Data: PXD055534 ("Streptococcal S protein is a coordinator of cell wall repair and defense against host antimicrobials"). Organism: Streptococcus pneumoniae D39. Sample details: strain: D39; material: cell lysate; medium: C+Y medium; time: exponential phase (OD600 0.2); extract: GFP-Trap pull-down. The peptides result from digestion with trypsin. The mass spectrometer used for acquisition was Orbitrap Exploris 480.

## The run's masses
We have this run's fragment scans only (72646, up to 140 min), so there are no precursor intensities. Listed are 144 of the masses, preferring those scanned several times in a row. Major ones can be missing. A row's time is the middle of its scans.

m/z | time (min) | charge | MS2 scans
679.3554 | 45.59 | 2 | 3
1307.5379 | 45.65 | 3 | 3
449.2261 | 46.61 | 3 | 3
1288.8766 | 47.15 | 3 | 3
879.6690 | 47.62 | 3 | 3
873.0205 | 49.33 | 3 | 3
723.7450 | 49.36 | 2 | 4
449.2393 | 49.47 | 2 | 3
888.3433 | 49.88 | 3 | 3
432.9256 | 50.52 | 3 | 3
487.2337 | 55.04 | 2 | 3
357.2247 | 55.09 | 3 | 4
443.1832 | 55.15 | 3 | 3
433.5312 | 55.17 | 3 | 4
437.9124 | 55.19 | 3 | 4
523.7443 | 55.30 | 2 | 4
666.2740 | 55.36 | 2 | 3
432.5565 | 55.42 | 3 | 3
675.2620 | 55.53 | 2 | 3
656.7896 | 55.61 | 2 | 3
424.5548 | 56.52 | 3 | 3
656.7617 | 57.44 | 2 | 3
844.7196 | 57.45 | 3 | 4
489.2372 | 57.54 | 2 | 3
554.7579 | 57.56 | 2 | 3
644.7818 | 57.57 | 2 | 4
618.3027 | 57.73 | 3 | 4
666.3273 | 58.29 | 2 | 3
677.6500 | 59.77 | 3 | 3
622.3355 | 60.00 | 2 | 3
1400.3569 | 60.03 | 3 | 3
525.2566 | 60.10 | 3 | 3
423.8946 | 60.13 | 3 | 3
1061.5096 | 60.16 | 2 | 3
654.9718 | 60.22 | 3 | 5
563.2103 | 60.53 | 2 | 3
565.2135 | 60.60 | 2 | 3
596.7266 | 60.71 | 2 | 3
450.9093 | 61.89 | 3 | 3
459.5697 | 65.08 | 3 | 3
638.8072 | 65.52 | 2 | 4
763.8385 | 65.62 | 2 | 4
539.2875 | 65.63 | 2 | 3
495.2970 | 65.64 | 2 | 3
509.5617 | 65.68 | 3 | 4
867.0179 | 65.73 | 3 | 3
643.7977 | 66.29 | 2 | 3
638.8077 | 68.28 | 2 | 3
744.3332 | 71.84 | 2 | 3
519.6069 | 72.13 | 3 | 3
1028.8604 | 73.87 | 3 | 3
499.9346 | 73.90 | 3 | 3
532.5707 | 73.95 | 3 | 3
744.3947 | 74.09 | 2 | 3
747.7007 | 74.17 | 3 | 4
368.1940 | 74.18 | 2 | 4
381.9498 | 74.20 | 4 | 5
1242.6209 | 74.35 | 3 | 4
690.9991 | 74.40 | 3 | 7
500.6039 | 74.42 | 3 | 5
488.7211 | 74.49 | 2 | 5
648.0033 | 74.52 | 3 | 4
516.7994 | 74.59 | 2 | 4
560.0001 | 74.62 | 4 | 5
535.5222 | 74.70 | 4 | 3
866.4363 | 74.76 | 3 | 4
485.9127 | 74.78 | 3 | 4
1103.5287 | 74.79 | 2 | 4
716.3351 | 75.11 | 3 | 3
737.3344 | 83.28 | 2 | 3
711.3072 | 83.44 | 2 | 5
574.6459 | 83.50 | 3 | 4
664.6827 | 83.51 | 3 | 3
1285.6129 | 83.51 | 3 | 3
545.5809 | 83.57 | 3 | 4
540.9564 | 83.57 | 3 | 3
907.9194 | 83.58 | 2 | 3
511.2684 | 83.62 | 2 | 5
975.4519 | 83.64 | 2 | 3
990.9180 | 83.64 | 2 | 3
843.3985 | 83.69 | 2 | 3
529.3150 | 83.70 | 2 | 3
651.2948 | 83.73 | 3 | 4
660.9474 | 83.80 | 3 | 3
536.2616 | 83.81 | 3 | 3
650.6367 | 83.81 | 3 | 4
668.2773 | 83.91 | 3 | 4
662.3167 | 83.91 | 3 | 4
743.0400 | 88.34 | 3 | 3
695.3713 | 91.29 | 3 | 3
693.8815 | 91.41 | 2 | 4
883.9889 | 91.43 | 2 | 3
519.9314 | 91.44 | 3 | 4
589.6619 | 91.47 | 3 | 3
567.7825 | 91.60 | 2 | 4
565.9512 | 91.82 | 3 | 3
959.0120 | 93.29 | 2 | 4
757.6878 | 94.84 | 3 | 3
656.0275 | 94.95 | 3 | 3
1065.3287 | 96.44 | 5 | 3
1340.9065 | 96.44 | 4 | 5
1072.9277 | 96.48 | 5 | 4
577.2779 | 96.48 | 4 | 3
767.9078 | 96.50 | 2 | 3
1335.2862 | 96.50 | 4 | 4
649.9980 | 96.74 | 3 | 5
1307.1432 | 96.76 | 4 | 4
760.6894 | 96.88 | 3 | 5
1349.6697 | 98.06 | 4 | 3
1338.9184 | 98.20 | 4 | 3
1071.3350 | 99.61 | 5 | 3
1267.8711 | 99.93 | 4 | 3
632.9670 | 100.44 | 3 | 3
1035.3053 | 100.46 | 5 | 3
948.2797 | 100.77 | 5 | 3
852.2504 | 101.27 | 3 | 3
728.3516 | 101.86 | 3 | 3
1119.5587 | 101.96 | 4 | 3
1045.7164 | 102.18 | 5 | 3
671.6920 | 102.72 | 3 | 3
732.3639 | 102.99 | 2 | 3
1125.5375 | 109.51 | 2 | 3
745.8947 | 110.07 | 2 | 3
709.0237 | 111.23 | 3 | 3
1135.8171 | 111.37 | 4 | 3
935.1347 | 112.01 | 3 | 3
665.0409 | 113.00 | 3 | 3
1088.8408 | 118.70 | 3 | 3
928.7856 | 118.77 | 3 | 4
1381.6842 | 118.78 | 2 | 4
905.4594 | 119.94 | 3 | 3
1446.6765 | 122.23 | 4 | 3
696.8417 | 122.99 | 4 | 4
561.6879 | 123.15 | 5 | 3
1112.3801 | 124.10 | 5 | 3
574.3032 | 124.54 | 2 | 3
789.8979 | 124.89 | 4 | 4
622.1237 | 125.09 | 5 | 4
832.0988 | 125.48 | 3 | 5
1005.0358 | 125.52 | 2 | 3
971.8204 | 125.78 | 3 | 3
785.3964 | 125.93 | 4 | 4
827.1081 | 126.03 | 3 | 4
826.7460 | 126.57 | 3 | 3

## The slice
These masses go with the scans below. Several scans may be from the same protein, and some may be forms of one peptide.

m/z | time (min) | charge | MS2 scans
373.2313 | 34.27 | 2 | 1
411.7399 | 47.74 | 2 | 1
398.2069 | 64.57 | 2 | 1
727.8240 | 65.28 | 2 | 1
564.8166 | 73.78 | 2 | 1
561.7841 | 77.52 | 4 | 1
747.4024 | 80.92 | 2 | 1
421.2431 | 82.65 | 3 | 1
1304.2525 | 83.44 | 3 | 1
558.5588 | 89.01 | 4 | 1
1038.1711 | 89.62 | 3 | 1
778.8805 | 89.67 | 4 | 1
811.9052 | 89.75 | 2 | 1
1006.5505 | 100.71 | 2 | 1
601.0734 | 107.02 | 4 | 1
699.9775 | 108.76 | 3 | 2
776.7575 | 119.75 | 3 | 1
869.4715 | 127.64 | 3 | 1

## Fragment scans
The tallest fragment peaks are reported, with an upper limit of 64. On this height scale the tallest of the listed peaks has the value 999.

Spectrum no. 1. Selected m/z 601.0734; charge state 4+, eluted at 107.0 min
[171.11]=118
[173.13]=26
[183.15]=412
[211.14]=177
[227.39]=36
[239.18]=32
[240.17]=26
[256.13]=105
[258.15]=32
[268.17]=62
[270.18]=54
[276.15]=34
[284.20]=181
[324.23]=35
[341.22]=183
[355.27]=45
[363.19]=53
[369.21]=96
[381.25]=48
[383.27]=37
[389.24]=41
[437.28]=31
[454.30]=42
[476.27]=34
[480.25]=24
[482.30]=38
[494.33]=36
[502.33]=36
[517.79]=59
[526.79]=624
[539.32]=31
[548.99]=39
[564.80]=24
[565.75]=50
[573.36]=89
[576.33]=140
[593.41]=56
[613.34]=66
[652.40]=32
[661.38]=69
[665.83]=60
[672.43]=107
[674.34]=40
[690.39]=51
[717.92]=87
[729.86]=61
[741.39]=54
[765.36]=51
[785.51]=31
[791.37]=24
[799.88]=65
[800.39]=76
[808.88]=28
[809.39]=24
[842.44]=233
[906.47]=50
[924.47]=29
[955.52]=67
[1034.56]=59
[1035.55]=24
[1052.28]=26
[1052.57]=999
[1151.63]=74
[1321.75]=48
Peptide candidates:
* IDQTAHLAHVEDQASLVALLEK (prob. 90%)
From: Malonyl CoA-acyl carrier protein transacylase (fabD, A0A0H2ZQZ1)
Fragment ions:
ion	m/z
y2+ +EK	276.15
y3+ +L	389.24
y4+ +L	502.33
y5+ +A	573.36
y6+ +V	672.43
y7+ +L	785.51
b12++	665.83
b13++ +Q	729.86
b14++ +A	765.36
b15++ +S	808.88
y2-H2O+	258.15
b15-H2O++	799.88
b15-NH3++	800.39
Probably mixed in: TGPIIGIVPITQHLSEK, charge 3, m/z 601.68; its peaks: b3+ 256.13, y3+ 363.19, b4+ 369.21, y4+ 476.27, b5+ 482.30, b6+ 539.32, y5+ 613.34, b7+ 652.40, y6+ 741.39, y7+ 842.44, y8+ 955.52, y9+ 1052.57, y12+ 1321.75

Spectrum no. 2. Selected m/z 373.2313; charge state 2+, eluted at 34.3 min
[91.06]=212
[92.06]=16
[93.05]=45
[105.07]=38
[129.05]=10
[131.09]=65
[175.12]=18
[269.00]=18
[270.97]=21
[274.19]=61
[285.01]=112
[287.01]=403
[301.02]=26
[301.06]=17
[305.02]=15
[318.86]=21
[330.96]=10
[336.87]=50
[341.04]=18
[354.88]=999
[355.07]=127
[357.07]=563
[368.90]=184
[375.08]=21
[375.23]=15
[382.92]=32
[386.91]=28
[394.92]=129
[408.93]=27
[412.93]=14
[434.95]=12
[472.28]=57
Peptide candidates:
* IASISVR (prob. 80%)
From: Phage membrane protein (SAMEA3353485_01728, A0AA95D8S9), if the peptide is right
Fragment ions:
ion	m/z
y1+ +R	175.12
y2+ +V	274.19
b5+	472.28

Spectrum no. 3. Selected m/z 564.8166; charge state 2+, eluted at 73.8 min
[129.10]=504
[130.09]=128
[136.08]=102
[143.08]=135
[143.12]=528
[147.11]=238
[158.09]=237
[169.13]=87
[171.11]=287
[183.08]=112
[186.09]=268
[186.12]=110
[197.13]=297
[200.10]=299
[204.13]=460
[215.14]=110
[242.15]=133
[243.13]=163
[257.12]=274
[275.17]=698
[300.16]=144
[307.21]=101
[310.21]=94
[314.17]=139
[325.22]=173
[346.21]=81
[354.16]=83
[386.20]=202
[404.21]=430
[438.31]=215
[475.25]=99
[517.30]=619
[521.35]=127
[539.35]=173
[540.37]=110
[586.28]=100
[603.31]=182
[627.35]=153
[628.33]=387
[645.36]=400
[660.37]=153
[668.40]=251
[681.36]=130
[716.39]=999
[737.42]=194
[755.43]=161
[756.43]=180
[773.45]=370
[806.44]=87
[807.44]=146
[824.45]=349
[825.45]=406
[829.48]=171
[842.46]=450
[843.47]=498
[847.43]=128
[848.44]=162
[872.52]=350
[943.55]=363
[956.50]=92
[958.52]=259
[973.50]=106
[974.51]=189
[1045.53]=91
Peptide candidates:
* AVELLQEAGAK (prob. 95%)
From: Malonyl CoA-acyl carrier protein transacylase (fabD, A0A0H2ZQZ1)
Fragment ions:
ion	m/z
y1+ +K	147.11
y3+ +GA	275.17
y4+ +A	346.21
y5+ +E	475.25
y6+ +Q	603.31
y7+ +L	716.39
y8+ +L	829.48
y9+ +E	958.52
b2+ +AV	171.11
b3+ +E	300.16
y1-H2O+	129.10
y1-NH3+	130.09
y6-NH3+	586.28
a2+	143.12
int. AGA	200.10
Probably mixed in: KPVITESSMAQLEAGK, charge 3, m/z 563.63; its peaks: y2+ 204.13, b3+ 325.22, y4+ 404.21, b4+ 438.31, y5+ 517.30, b5+ 539.35, y6+ 645.36, b6+ 668.40, b7+ 755.43, b8+ 842.46, y8+ 847.43, b9+ 973.50

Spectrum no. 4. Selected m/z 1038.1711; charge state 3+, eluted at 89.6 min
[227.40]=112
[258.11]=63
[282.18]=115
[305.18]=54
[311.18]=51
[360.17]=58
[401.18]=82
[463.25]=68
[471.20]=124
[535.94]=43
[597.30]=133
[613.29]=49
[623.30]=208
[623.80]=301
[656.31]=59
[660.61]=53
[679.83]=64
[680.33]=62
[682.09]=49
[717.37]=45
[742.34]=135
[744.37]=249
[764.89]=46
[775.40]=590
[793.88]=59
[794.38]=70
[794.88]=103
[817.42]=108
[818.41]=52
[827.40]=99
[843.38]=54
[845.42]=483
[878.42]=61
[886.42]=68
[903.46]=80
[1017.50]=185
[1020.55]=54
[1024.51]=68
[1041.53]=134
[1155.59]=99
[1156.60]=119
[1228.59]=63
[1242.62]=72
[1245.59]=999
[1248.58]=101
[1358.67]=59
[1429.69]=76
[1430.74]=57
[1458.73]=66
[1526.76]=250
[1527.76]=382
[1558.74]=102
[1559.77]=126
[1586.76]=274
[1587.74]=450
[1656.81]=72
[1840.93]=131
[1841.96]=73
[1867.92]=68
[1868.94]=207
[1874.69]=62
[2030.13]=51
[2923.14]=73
Peptide candidates:
* RDEPVFTPVNSSQEPALPMNQPSQSAGTK (prob. 99%)
From: Cell division protein SepF (sepF, Q04JA5)
Fragment ions:
ion	m/z
y3+ +GTK	305.18
y5+ +SA	463.25
y8+ +PSQ	775.40
y9+ +Q	903.46
y10+ +N	1017.50
y12+ +PM	1245.59
y12++	623.30
y13+ +L	1358.67
y13++	679.83
y15+ +PA	1526.76
b3+ +RDE	401.18
b5+ +PV	597.30
b6+ +F	744.37
b7+ +T	845.42
b9+ +PV	1041.53
b10+ +N	1155.59
b11+ +S	1242.62
b14+ +SQE	1586.76
b14++	793.88
b17+ +PAL	1867.92
y9-NH3+	886.42
y12-NH3+	1228.59
b7-H2O+	827.40
b9-NH3+	1024.51
b11-NH3++	613.29
b12-H2O++	656.31
a7+	817.42
int. QE	258.11
int. PAL	282.18
int. PMNQ	471.20
y12++ 13C	623.80
b14++ 13C	794.38
b14++ 13C2	794.88
b10+ 13C	1156.60
y15+ 13C	1527.76

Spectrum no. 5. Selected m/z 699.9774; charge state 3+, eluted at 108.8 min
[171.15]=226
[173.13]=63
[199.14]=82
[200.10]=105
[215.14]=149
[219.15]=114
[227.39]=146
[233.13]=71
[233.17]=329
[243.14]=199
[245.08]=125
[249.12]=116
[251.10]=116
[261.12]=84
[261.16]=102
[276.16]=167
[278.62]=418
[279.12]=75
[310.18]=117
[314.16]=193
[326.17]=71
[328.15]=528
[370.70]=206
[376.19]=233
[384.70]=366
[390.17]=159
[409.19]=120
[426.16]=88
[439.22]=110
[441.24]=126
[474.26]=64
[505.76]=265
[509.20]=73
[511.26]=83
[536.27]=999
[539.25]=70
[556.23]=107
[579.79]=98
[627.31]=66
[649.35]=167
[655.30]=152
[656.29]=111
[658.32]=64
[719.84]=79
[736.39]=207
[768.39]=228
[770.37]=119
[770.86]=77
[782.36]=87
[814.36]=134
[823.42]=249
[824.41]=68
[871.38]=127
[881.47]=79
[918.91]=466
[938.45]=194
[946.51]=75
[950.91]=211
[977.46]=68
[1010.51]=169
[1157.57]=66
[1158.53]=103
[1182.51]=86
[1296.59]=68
Peptide candidates:
* FIDYFTEDEDSSLPYEK (prob. 99%)
From: Cell division protein SepF (sepF, Q04JA5)
Fragment ions:
ion	m/z
y2+ +EK	276.16
y3+ +Y	439.22
y4+ +P	536.27
y5+ +L	649.35
y6+ +S	736.39
y7+ +S	823.42
y8+ +D	938.45
y10+ +DE	1182.51
y11++ +E	656.29
b2+ +FI	261.16
b3+ +D	376.19
b4+ +Y	539.25
a2+	233.17
a4+	511.26
int. PYE	390.17
int. DYF	426.16

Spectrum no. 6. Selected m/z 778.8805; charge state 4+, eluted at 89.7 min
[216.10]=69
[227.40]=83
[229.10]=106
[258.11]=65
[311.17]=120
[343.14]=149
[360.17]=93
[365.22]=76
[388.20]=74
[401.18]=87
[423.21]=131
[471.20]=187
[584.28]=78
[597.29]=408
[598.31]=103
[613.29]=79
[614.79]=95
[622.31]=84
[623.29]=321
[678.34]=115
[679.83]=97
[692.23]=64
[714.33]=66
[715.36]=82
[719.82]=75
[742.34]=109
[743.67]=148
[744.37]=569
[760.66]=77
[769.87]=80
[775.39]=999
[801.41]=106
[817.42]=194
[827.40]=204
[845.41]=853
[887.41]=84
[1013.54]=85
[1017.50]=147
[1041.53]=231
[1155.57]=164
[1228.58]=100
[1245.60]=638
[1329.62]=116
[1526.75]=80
The same neutral mass as scan 4, in a different charge state and at about the same time. The peaks in common include that scan's b9+, b10+, y8+, y10+, y12+, y12++, y13++ and y15+.
Peptide candidates:
* RDEPVFTPVNSSQEPALPMNQPSQSAGTK (prob. 99%)
From: Cell division protein SepF (sepF, Q04JA5)
Fragment ions:
ion	m/z
y7+	678.34
y8+ +P	775.39
y8++	388.20
y10+ +NQ	1017.50
y12+ +PM	1245.60
y12++	623.29
y13++ +L	679.83
y14++ +A	715.36
y15+ +P	1526.75
b3+ +RDE	401.18
b5+ +PV	597.29
b6+ +F	744.37
b7+ +T	845.41
b7++	423.21
b9+ +PV	1041.53
b10+ +N	1155.57
b12+ +SS	1329.62
y12-NH3+	1228.58
y12-NH3++	614.79
b7-H2O+	827.40
b11-NH3++	613.29
a7+	817.42
a9+	1013.54
int. SQ	216.10
int. PM	229.10
int. QE	258.11
int. PVN	311.17
int. PMN	343.14
int. PMNQ	471.20

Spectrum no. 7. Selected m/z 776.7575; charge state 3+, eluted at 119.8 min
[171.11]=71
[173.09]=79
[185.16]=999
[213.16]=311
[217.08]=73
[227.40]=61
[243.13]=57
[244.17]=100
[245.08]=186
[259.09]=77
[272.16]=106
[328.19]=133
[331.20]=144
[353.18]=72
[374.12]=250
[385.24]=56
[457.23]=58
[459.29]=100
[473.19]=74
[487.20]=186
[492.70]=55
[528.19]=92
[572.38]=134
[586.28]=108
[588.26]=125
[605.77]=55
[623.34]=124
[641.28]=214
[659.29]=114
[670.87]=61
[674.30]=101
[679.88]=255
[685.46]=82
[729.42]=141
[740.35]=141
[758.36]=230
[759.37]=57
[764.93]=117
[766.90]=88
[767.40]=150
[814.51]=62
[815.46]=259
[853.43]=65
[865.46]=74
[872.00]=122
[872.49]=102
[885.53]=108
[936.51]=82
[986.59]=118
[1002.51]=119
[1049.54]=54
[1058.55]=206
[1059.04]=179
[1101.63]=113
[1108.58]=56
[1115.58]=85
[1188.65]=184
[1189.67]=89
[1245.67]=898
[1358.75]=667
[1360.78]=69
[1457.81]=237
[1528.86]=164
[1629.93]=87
Peptide candidates:
* IVDEELTAVLGSDTAEIIKSPK (prob. 99%)
From: Signal recognition particle protein (ffh, A0A0H2ZM11)
Fragment ions:
ion	m/z
y2+ +PK	244.17
y3+ +S	331.20
y4+ +K	459.29
y5+ +I	572.38
y6+ +I	685.46
y7+ +E	814.51
y8+ +A	885.53
y9+ +T	986.59
y10+ +D	1101.63
y11+ +S	1188.65
y12+ +G	1245.67
y12++	623.34
y13+ +L	1358.75
y13++	679.88
y14+ +V	1457.81
y14++	729.42
y15+ +A	1528.86
y15++	764.93
y16+ +T	1629.93
y16++	815.46
y17++ +L	872.00
y18++ +E	936.51
y20++ +DE	1058.55
b2+ +IV	213.16
b3+ +D	328.19
b4+ +E	457.23
b5+ +E	586.28
y13-H2O++	670.87
y20-H2O++	1049.54
b8-H2O+	853.43
a2+	185.16
int. AV	171.11
int. TA	173.09
int. DT	217.08
int. EL	243.13
int. DE	245.08
int. EE	259.09
int. TAV	272.16
int. DEE	374.12
int. LTAV	385.24
int. VDEE	473.19
int. DEEL	487.20

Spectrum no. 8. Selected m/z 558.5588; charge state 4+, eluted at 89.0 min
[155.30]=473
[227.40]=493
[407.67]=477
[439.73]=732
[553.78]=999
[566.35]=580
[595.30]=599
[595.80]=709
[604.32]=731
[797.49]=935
Peptide candidates:
* ERAVGHEVIDTLNPAQQIIK (prob. 55%)
From: Signal recognition particle protein (ffh, A0A0H2ZM11), if the peptide is right
Fragment ions:
ion	m/z
y7+	797.49
b8++	439.73
b10++ +ID	553.78
b11-H2O++	595.30
b11-NH3++	595.80

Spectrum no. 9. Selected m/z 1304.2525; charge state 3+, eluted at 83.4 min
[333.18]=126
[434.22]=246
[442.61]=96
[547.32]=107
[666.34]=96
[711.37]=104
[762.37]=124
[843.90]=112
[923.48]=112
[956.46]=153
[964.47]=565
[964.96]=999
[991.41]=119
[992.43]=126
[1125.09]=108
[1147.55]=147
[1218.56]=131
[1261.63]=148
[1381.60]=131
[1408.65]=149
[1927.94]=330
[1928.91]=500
Peptide candidates: unidentified

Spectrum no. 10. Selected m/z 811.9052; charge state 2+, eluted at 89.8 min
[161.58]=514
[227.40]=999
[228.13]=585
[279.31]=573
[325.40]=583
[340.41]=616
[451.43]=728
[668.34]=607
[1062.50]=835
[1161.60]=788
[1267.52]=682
Peptide candidates:
* AGVAYVEATDIADATR (prob. 60%)
From: UDP-N-acetylmuramoylalanine--D-glutamate ligase (murD, Q04LK1), if the peptide is right
Fragment ions:
ion	m/z
y10+	1062.50
b3+ +AGV	228.13
b12+	1161.60

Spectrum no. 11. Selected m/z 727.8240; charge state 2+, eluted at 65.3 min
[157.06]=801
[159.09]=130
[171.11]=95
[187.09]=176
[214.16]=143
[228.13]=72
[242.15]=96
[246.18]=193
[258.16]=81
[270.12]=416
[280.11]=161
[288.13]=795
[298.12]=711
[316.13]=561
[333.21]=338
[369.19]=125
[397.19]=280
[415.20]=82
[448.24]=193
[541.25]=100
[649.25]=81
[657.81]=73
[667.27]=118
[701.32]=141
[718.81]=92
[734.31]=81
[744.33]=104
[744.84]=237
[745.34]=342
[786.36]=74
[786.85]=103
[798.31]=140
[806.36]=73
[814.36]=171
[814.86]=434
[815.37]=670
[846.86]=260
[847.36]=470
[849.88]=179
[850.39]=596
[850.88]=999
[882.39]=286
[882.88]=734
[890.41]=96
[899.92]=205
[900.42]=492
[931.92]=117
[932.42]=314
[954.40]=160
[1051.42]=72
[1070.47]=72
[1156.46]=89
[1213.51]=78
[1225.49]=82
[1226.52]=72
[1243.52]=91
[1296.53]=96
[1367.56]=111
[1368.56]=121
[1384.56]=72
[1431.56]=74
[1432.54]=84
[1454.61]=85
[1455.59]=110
Peptide candidates:
* QLMQGVMSGDM[Oxidation]NK (prob. 80%)
* QLMQGVM[Oxidation]SGDMNK (prob. 10%)
From: Signal recognition particle protein (ffh, A0A0H2ZM11)
Fragment ions (first sequence):
ion	m/z
y6+	667.27
y7+ +M	798.31
y9+ +GV	954.40
y11+ +MQ	1213.51
b2+ +QL	242.15
b9+	932.42
y7-CH4SO+	734.31
y9-CH4SO+	890.41
b5-NH3+	541.25
a2+	214.16
precursor-H2O++	718.81

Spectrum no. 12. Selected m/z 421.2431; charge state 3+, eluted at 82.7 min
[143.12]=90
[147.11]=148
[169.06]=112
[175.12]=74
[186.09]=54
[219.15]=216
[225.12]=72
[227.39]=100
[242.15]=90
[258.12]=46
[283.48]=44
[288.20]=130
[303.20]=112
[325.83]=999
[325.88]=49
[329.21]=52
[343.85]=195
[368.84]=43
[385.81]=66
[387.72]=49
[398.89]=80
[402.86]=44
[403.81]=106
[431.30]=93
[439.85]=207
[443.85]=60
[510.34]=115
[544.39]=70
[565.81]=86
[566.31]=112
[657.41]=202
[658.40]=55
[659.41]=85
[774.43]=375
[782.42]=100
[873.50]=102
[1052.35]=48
Peptide candidates:
* LQFVDDIKGVK (prob. 99%)
From: UDP-N-acetylmuramoylalanine--D-glutamate ligase (murD, Q04LK1)
Fragment ions:
ion	m/z
y1+ +K	147.11
y3+ +GV	303.20
y4+ +K	431.30
y5+ +I	544.39
y6+ +D	659.41
y7+ +D	774.43
y7++	387.72
y8+ +V	873.50
b2+ +LQ	242.15
y10-H2O++	565.81
y10-NH3++	566.31
b2-NH3+	225.12

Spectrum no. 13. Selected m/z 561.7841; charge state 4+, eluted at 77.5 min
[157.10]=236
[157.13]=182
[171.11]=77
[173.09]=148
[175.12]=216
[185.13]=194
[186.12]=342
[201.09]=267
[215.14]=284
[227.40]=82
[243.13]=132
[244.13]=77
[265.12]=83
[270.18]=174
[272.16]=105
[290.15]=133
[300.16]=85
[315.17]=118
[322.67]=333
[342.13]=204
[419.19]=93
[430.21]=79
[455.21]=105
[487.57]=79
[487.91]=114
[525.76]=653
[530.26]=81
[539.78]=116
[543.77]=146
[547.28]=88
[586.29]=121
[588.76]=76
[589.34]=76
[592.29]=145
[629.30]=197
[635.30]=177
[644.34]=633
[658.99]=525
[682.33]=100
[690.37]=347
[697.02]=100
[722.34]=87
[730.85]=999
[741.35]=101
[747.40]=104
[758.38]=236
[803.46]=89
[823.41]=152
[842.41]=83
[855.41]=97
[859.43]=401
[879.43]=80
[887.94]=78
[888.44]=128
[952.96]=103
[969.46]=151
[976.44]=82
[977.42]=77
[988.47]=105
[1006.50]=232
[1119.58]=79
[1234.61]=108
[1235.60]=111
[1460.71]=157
Peptide candidates:
* GVIAEEGKPEDLFTNPKEDR (prob. 99%)
From: Amino acid ABC transporter, ATP-binding protein (SPD_0411, A0A0H2ZQG0)
Fragment ions:
ion	m/z
y1+ +R	175.12
y2+ +D	290.15
y3+ +E	419.19
y4+ +K	547.28
y5+ +P	644.34
y5++	322.67
y6+ +N	758.38
y7+ +T	859.43
y7++	430.21
y8+ +F	1006.50
y9+ +L	1119.58
y10+ +D	1234.61
y11++ +E	682.33
y12+ +P	1460.71
y12++	730.85
y12+++	487.57
y14++ +GK	823.41
y15++ +E	887.94
y15+++	592.29
y16+++ +E	635.30
y17+++ +A	658.99
b2+ +GV	157.10
b3+ +I	270.18
y6-NH3+	741.35
y7-NH3+	842.41
y8-H2O+	988.47
y12-NH3++	722.34
int. IA-CO	157.13
int. AE-CO	173.09
int. IA	185.13
int. GK	186.12
int. AE	201.09
int. EGK	315.17
int. PED	342.13
int. PEDL	455.21
y12+++ 13C	487.91
y15++ 13C	888.44
y10+ 13C	1235.60

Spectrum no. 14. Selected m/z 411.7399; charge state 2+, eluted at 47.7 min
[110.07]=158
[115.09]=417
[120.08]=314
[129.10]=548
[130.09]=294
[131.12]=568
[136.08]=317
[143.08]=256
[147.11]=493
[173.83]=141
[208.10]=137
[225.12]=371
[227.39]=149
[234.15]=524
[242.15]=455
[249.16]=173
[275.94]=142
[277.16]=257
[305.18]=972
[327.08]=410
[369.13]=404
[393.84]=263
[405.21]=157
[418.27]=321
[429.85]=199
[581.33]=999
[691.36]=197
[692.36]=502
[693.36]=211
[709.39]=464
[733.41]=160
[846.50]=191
Peptide candidates:
* LQYIASK (prob. 99%)
From: Cd(2+)-exporting ATPase (SPD_1927, A0A0H2ZRH7)
Fragment ions:
ion	m/z
y1+ +K	147.11
y2+ +S	234.15
y3+ +A	305.18
y4+ +I	418.27
y5+ +Y	581.33
y6+ +Q	709.39
b2+ +LQ	242.15
b3+ +Y	405.21
y1-H2O+	129.10
y1-NH3+	130.09
y6-NH3+	692.36
b2-NH3+	225.12
int. YI-CO	249.16
int. YI	277.16
imm(Y)	136.08

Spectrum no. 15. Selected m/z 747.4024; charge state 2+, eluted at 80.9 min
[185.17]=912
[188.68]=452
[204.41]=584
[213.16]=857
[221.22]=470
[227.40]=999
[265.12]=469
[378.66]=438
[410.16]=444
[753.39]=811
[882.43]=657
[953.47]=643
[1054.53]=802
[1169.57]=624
Peptide candidates:
* LVINTAEGTYVSRA (prob. 90%)
From: Elongation factor P (efp, Q04M43)
Fragment ions:
ion	m/z
y7+	753.39
y8+ +E	882.43
y9+ +A	953.47
y10+ +T	1054.53
b2+ +LV	213.16
a2+	185.17

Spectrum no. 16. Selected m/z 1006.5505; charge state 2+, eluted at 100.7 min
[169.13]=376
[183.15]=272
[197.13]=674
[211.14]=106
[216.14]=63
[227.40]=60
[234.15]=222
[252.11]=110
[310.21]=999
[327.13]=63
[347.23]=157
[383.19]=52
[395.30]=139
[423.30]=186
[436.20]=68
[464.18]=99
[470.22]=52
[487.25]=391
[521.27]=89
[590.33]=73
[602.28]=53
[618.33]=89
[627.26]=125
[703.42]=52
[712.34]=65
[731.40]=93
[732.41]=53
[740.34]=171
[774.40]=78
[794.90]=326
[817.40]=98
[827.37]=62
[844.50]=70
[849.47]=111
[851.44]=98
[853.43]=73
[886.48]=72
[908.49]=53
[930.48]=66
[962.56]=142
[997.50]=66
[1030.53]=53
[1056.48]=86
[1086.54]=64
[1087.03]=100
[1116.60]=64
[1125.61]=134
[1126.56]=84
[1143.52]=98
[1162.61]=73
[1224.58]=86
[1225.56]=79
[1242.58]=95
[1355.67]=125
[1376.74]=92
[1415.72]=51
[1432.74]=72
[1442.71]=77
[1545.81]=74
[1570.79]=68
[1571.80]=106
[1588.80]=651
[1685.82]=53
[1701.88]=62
Peptide candidates: no peptide assigned

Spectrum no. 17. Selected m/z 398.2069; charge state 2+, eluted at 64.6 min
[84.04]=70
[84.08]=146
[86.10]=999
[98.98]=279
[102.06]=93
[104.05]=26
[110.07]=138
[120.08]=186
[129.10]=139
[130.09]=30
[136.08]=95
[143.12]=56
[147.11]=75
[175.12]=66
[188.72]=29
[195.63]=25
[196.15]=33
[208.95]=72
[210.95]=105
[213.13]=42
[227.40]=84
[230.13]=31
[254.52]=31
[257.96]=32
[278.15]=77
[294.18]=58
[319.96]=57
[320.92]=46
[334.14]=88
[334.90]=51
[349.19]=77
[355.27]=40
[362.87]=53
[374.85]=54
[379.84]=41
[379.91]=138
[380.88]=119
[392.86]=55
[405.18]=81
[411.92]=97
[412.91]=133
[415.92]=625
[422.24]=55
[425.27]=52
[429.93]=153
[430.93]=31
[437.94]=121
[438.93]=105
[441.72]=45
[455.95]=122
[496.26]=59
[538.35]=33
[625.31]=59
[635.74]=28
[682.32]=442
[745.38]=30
Peptide candidates:
* IGEFAMK (prob. 99%)
From: Signal recognition particle protein (ffh, A0A0H2ZM11)
Fragment ions:
ion	m/z
y1+ +K	147.11
y2+ +M	278.15
y3+ +A	349.19
y4+ +F	496.26
y5+ +E	625.31
y6+ +G	682.32
y1-H2O+	129.10
y1-NH3+	130.09
a2+	143.12
int. GEF	334.14
int. GEFA	405.18
imm(E-H2O)	84.04
imm(K-NH3)	84.08
imm(L/I)	86.10
imm(E)	102.06
imm(M)	104.05
imm(F)	120.08

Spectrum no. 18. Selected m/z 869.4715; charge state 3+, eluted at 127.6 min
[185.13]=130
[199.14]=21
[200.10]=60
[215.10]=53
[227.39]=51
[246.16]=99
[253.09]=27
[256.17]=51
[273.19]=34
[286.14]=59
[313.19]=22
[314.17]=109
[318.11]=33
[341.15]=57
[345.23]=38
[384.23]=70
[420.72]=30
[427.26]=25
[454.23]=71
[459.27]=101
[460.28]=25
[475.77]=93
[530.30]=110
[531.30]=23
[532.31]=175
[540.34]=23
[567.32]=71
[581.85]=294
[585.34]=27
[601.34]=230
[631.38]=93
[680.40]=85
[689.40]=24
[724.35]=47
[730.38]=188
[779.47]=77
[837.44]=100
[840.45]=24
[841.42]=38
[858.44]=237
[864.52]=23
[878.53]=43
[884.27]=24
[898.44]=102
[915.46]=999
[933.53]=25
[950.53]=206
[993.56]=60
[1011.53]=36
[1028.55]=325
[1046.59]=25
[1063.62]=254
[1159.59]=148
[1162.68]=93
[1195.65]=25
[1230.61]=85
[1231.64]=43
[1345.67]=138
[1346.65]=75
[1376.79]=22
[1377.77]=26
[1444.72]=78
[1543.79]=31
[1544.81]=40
Peptide candidates:
* ALAQPNEILLVVDAMIGQEAANVAR (prob. 99%)
From: Signal recognition particle protein (ffh, A0A0H2ZM11)
Fragment ions:
ion	m/z
y2+ +AR	246.16
y3+ +V	345.23
y4+ +N	459.27
y5+ +A	530.30
y6+ +A	601.34
y7+ +E	730.38
y8+ +Q	858.44
y9+ +G	915.46
y10+ +I	1028.55
y11+ +M	1159.59
y12+ +A	1230.61
y13+ +D	1345.67
y14+ +V	1444.72
y15+ +V	1543.79
b2+ +AL	185.13
b3+ +A	256.17
b4+ +Q	384.23
b7+ +PNE	724.35
b8+ +I	837.44
b9+ +L	950.53
b10+ +L	1063.62
b11+ +V	1162.68
b13+ +VD	1376.79
y8-NH3+	841.42
y8-H2O++	420.72
y9-NH3+	898.44
y10-NH3+	1011.53
b10-NH3+	1046.59
int. VV	199.14
int. AQ	200.10
int. VD	215.10
int. VDA	286.14
int. LAQ	313.19
int. VVD	314.17
int. DAM	318.11
int. PNE	341.15
int. LVVD	427.26
int. PNEI	454.23
int. PNEIL	567.32
int. PNEILL	680.40
y15+ 13C	1544.81

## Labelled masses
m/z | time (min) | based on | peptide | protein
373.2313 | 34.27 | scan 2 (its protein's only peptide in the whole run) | IASISVR (uncertain) | Phage membrane protein (A0AA95D8S9), if the peptide is right (rests on one peptide)
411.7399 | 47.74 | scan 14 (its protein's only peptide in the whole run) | LQYIASK | Cd(2+)-exporting ATPase (A0A0H2ZRH7) (rests on one peptide)
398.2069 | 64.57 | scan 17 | IGEFAMK | ffh
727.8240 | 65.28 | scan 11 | QLMQGVMSGDM[Oxidation]NK (site uncertain) | ffh
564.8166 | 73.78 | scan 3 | AVELLQEAGAK | fabD
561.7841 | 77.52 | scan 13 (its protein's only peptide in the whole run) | GVIAEEGKPEDLFTNPKEDR | Amino acid ABC transporter, ATP-binding protein (A0A0H2ZQG0) (rests on one peptide)
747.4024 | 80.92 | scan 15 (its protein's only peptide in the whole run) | LVINTAEGTYVSRA | efp (rests on one peptide)
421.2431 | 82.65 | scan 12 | LQFVDDIKGVK | murD
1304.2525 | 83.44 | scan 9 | no label | -
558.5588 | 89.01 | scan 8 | ERAVGHEVIDTLNPAQQIIK (uncertain) | ffh, if the peptide is right
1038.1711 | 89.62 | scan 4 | RDEPVFTPVNSSQEPALPMNQPSQSAGTK | sepF
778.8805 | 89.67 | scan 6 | RDEPVFTPVNSSQEPALPMNQPSQSAGTK | sepF
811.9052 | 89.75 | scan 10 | AGVAYVEATDIADATR (uncertain) | murD, if the peptide is right
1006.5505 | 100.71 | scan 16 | no label | -
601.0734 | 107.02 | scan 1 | IDQTAHLAHVEDQASLVALLEK | fabD
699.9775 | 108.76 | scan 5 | FIDYFTEDEDSSLPYEK | sepF
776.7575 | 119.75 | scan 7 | IVDEELTAVLGSDTAEIIKSPK | ffh
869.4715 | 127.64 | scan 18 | ALAQPNEILLVVDAMIGQEAANVAR | ffh

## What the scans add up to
- Scans 1 and 3: 2 peptides of Malonyl CoA-acyl carrier protein transacylase (fabD, A0A0H2ZQZ1). These scans cover residues 177-187 and 285-306 of its 306 residues.
- Scans 4, 5 and 6: 2 peptides of Cell division protein SepF (sepF, Q04JA5). These scans cover residues 10-55 of its 179 residues.
- Scans 7, 11, 17 and 18: 4 peptides of Signal recognition particle protein (ffh, A0A0H2ZM11). These scans cover residues 78-99, 211-235, 425-437 and 499-505 of its 523 residues. Scan 8 may belong here too.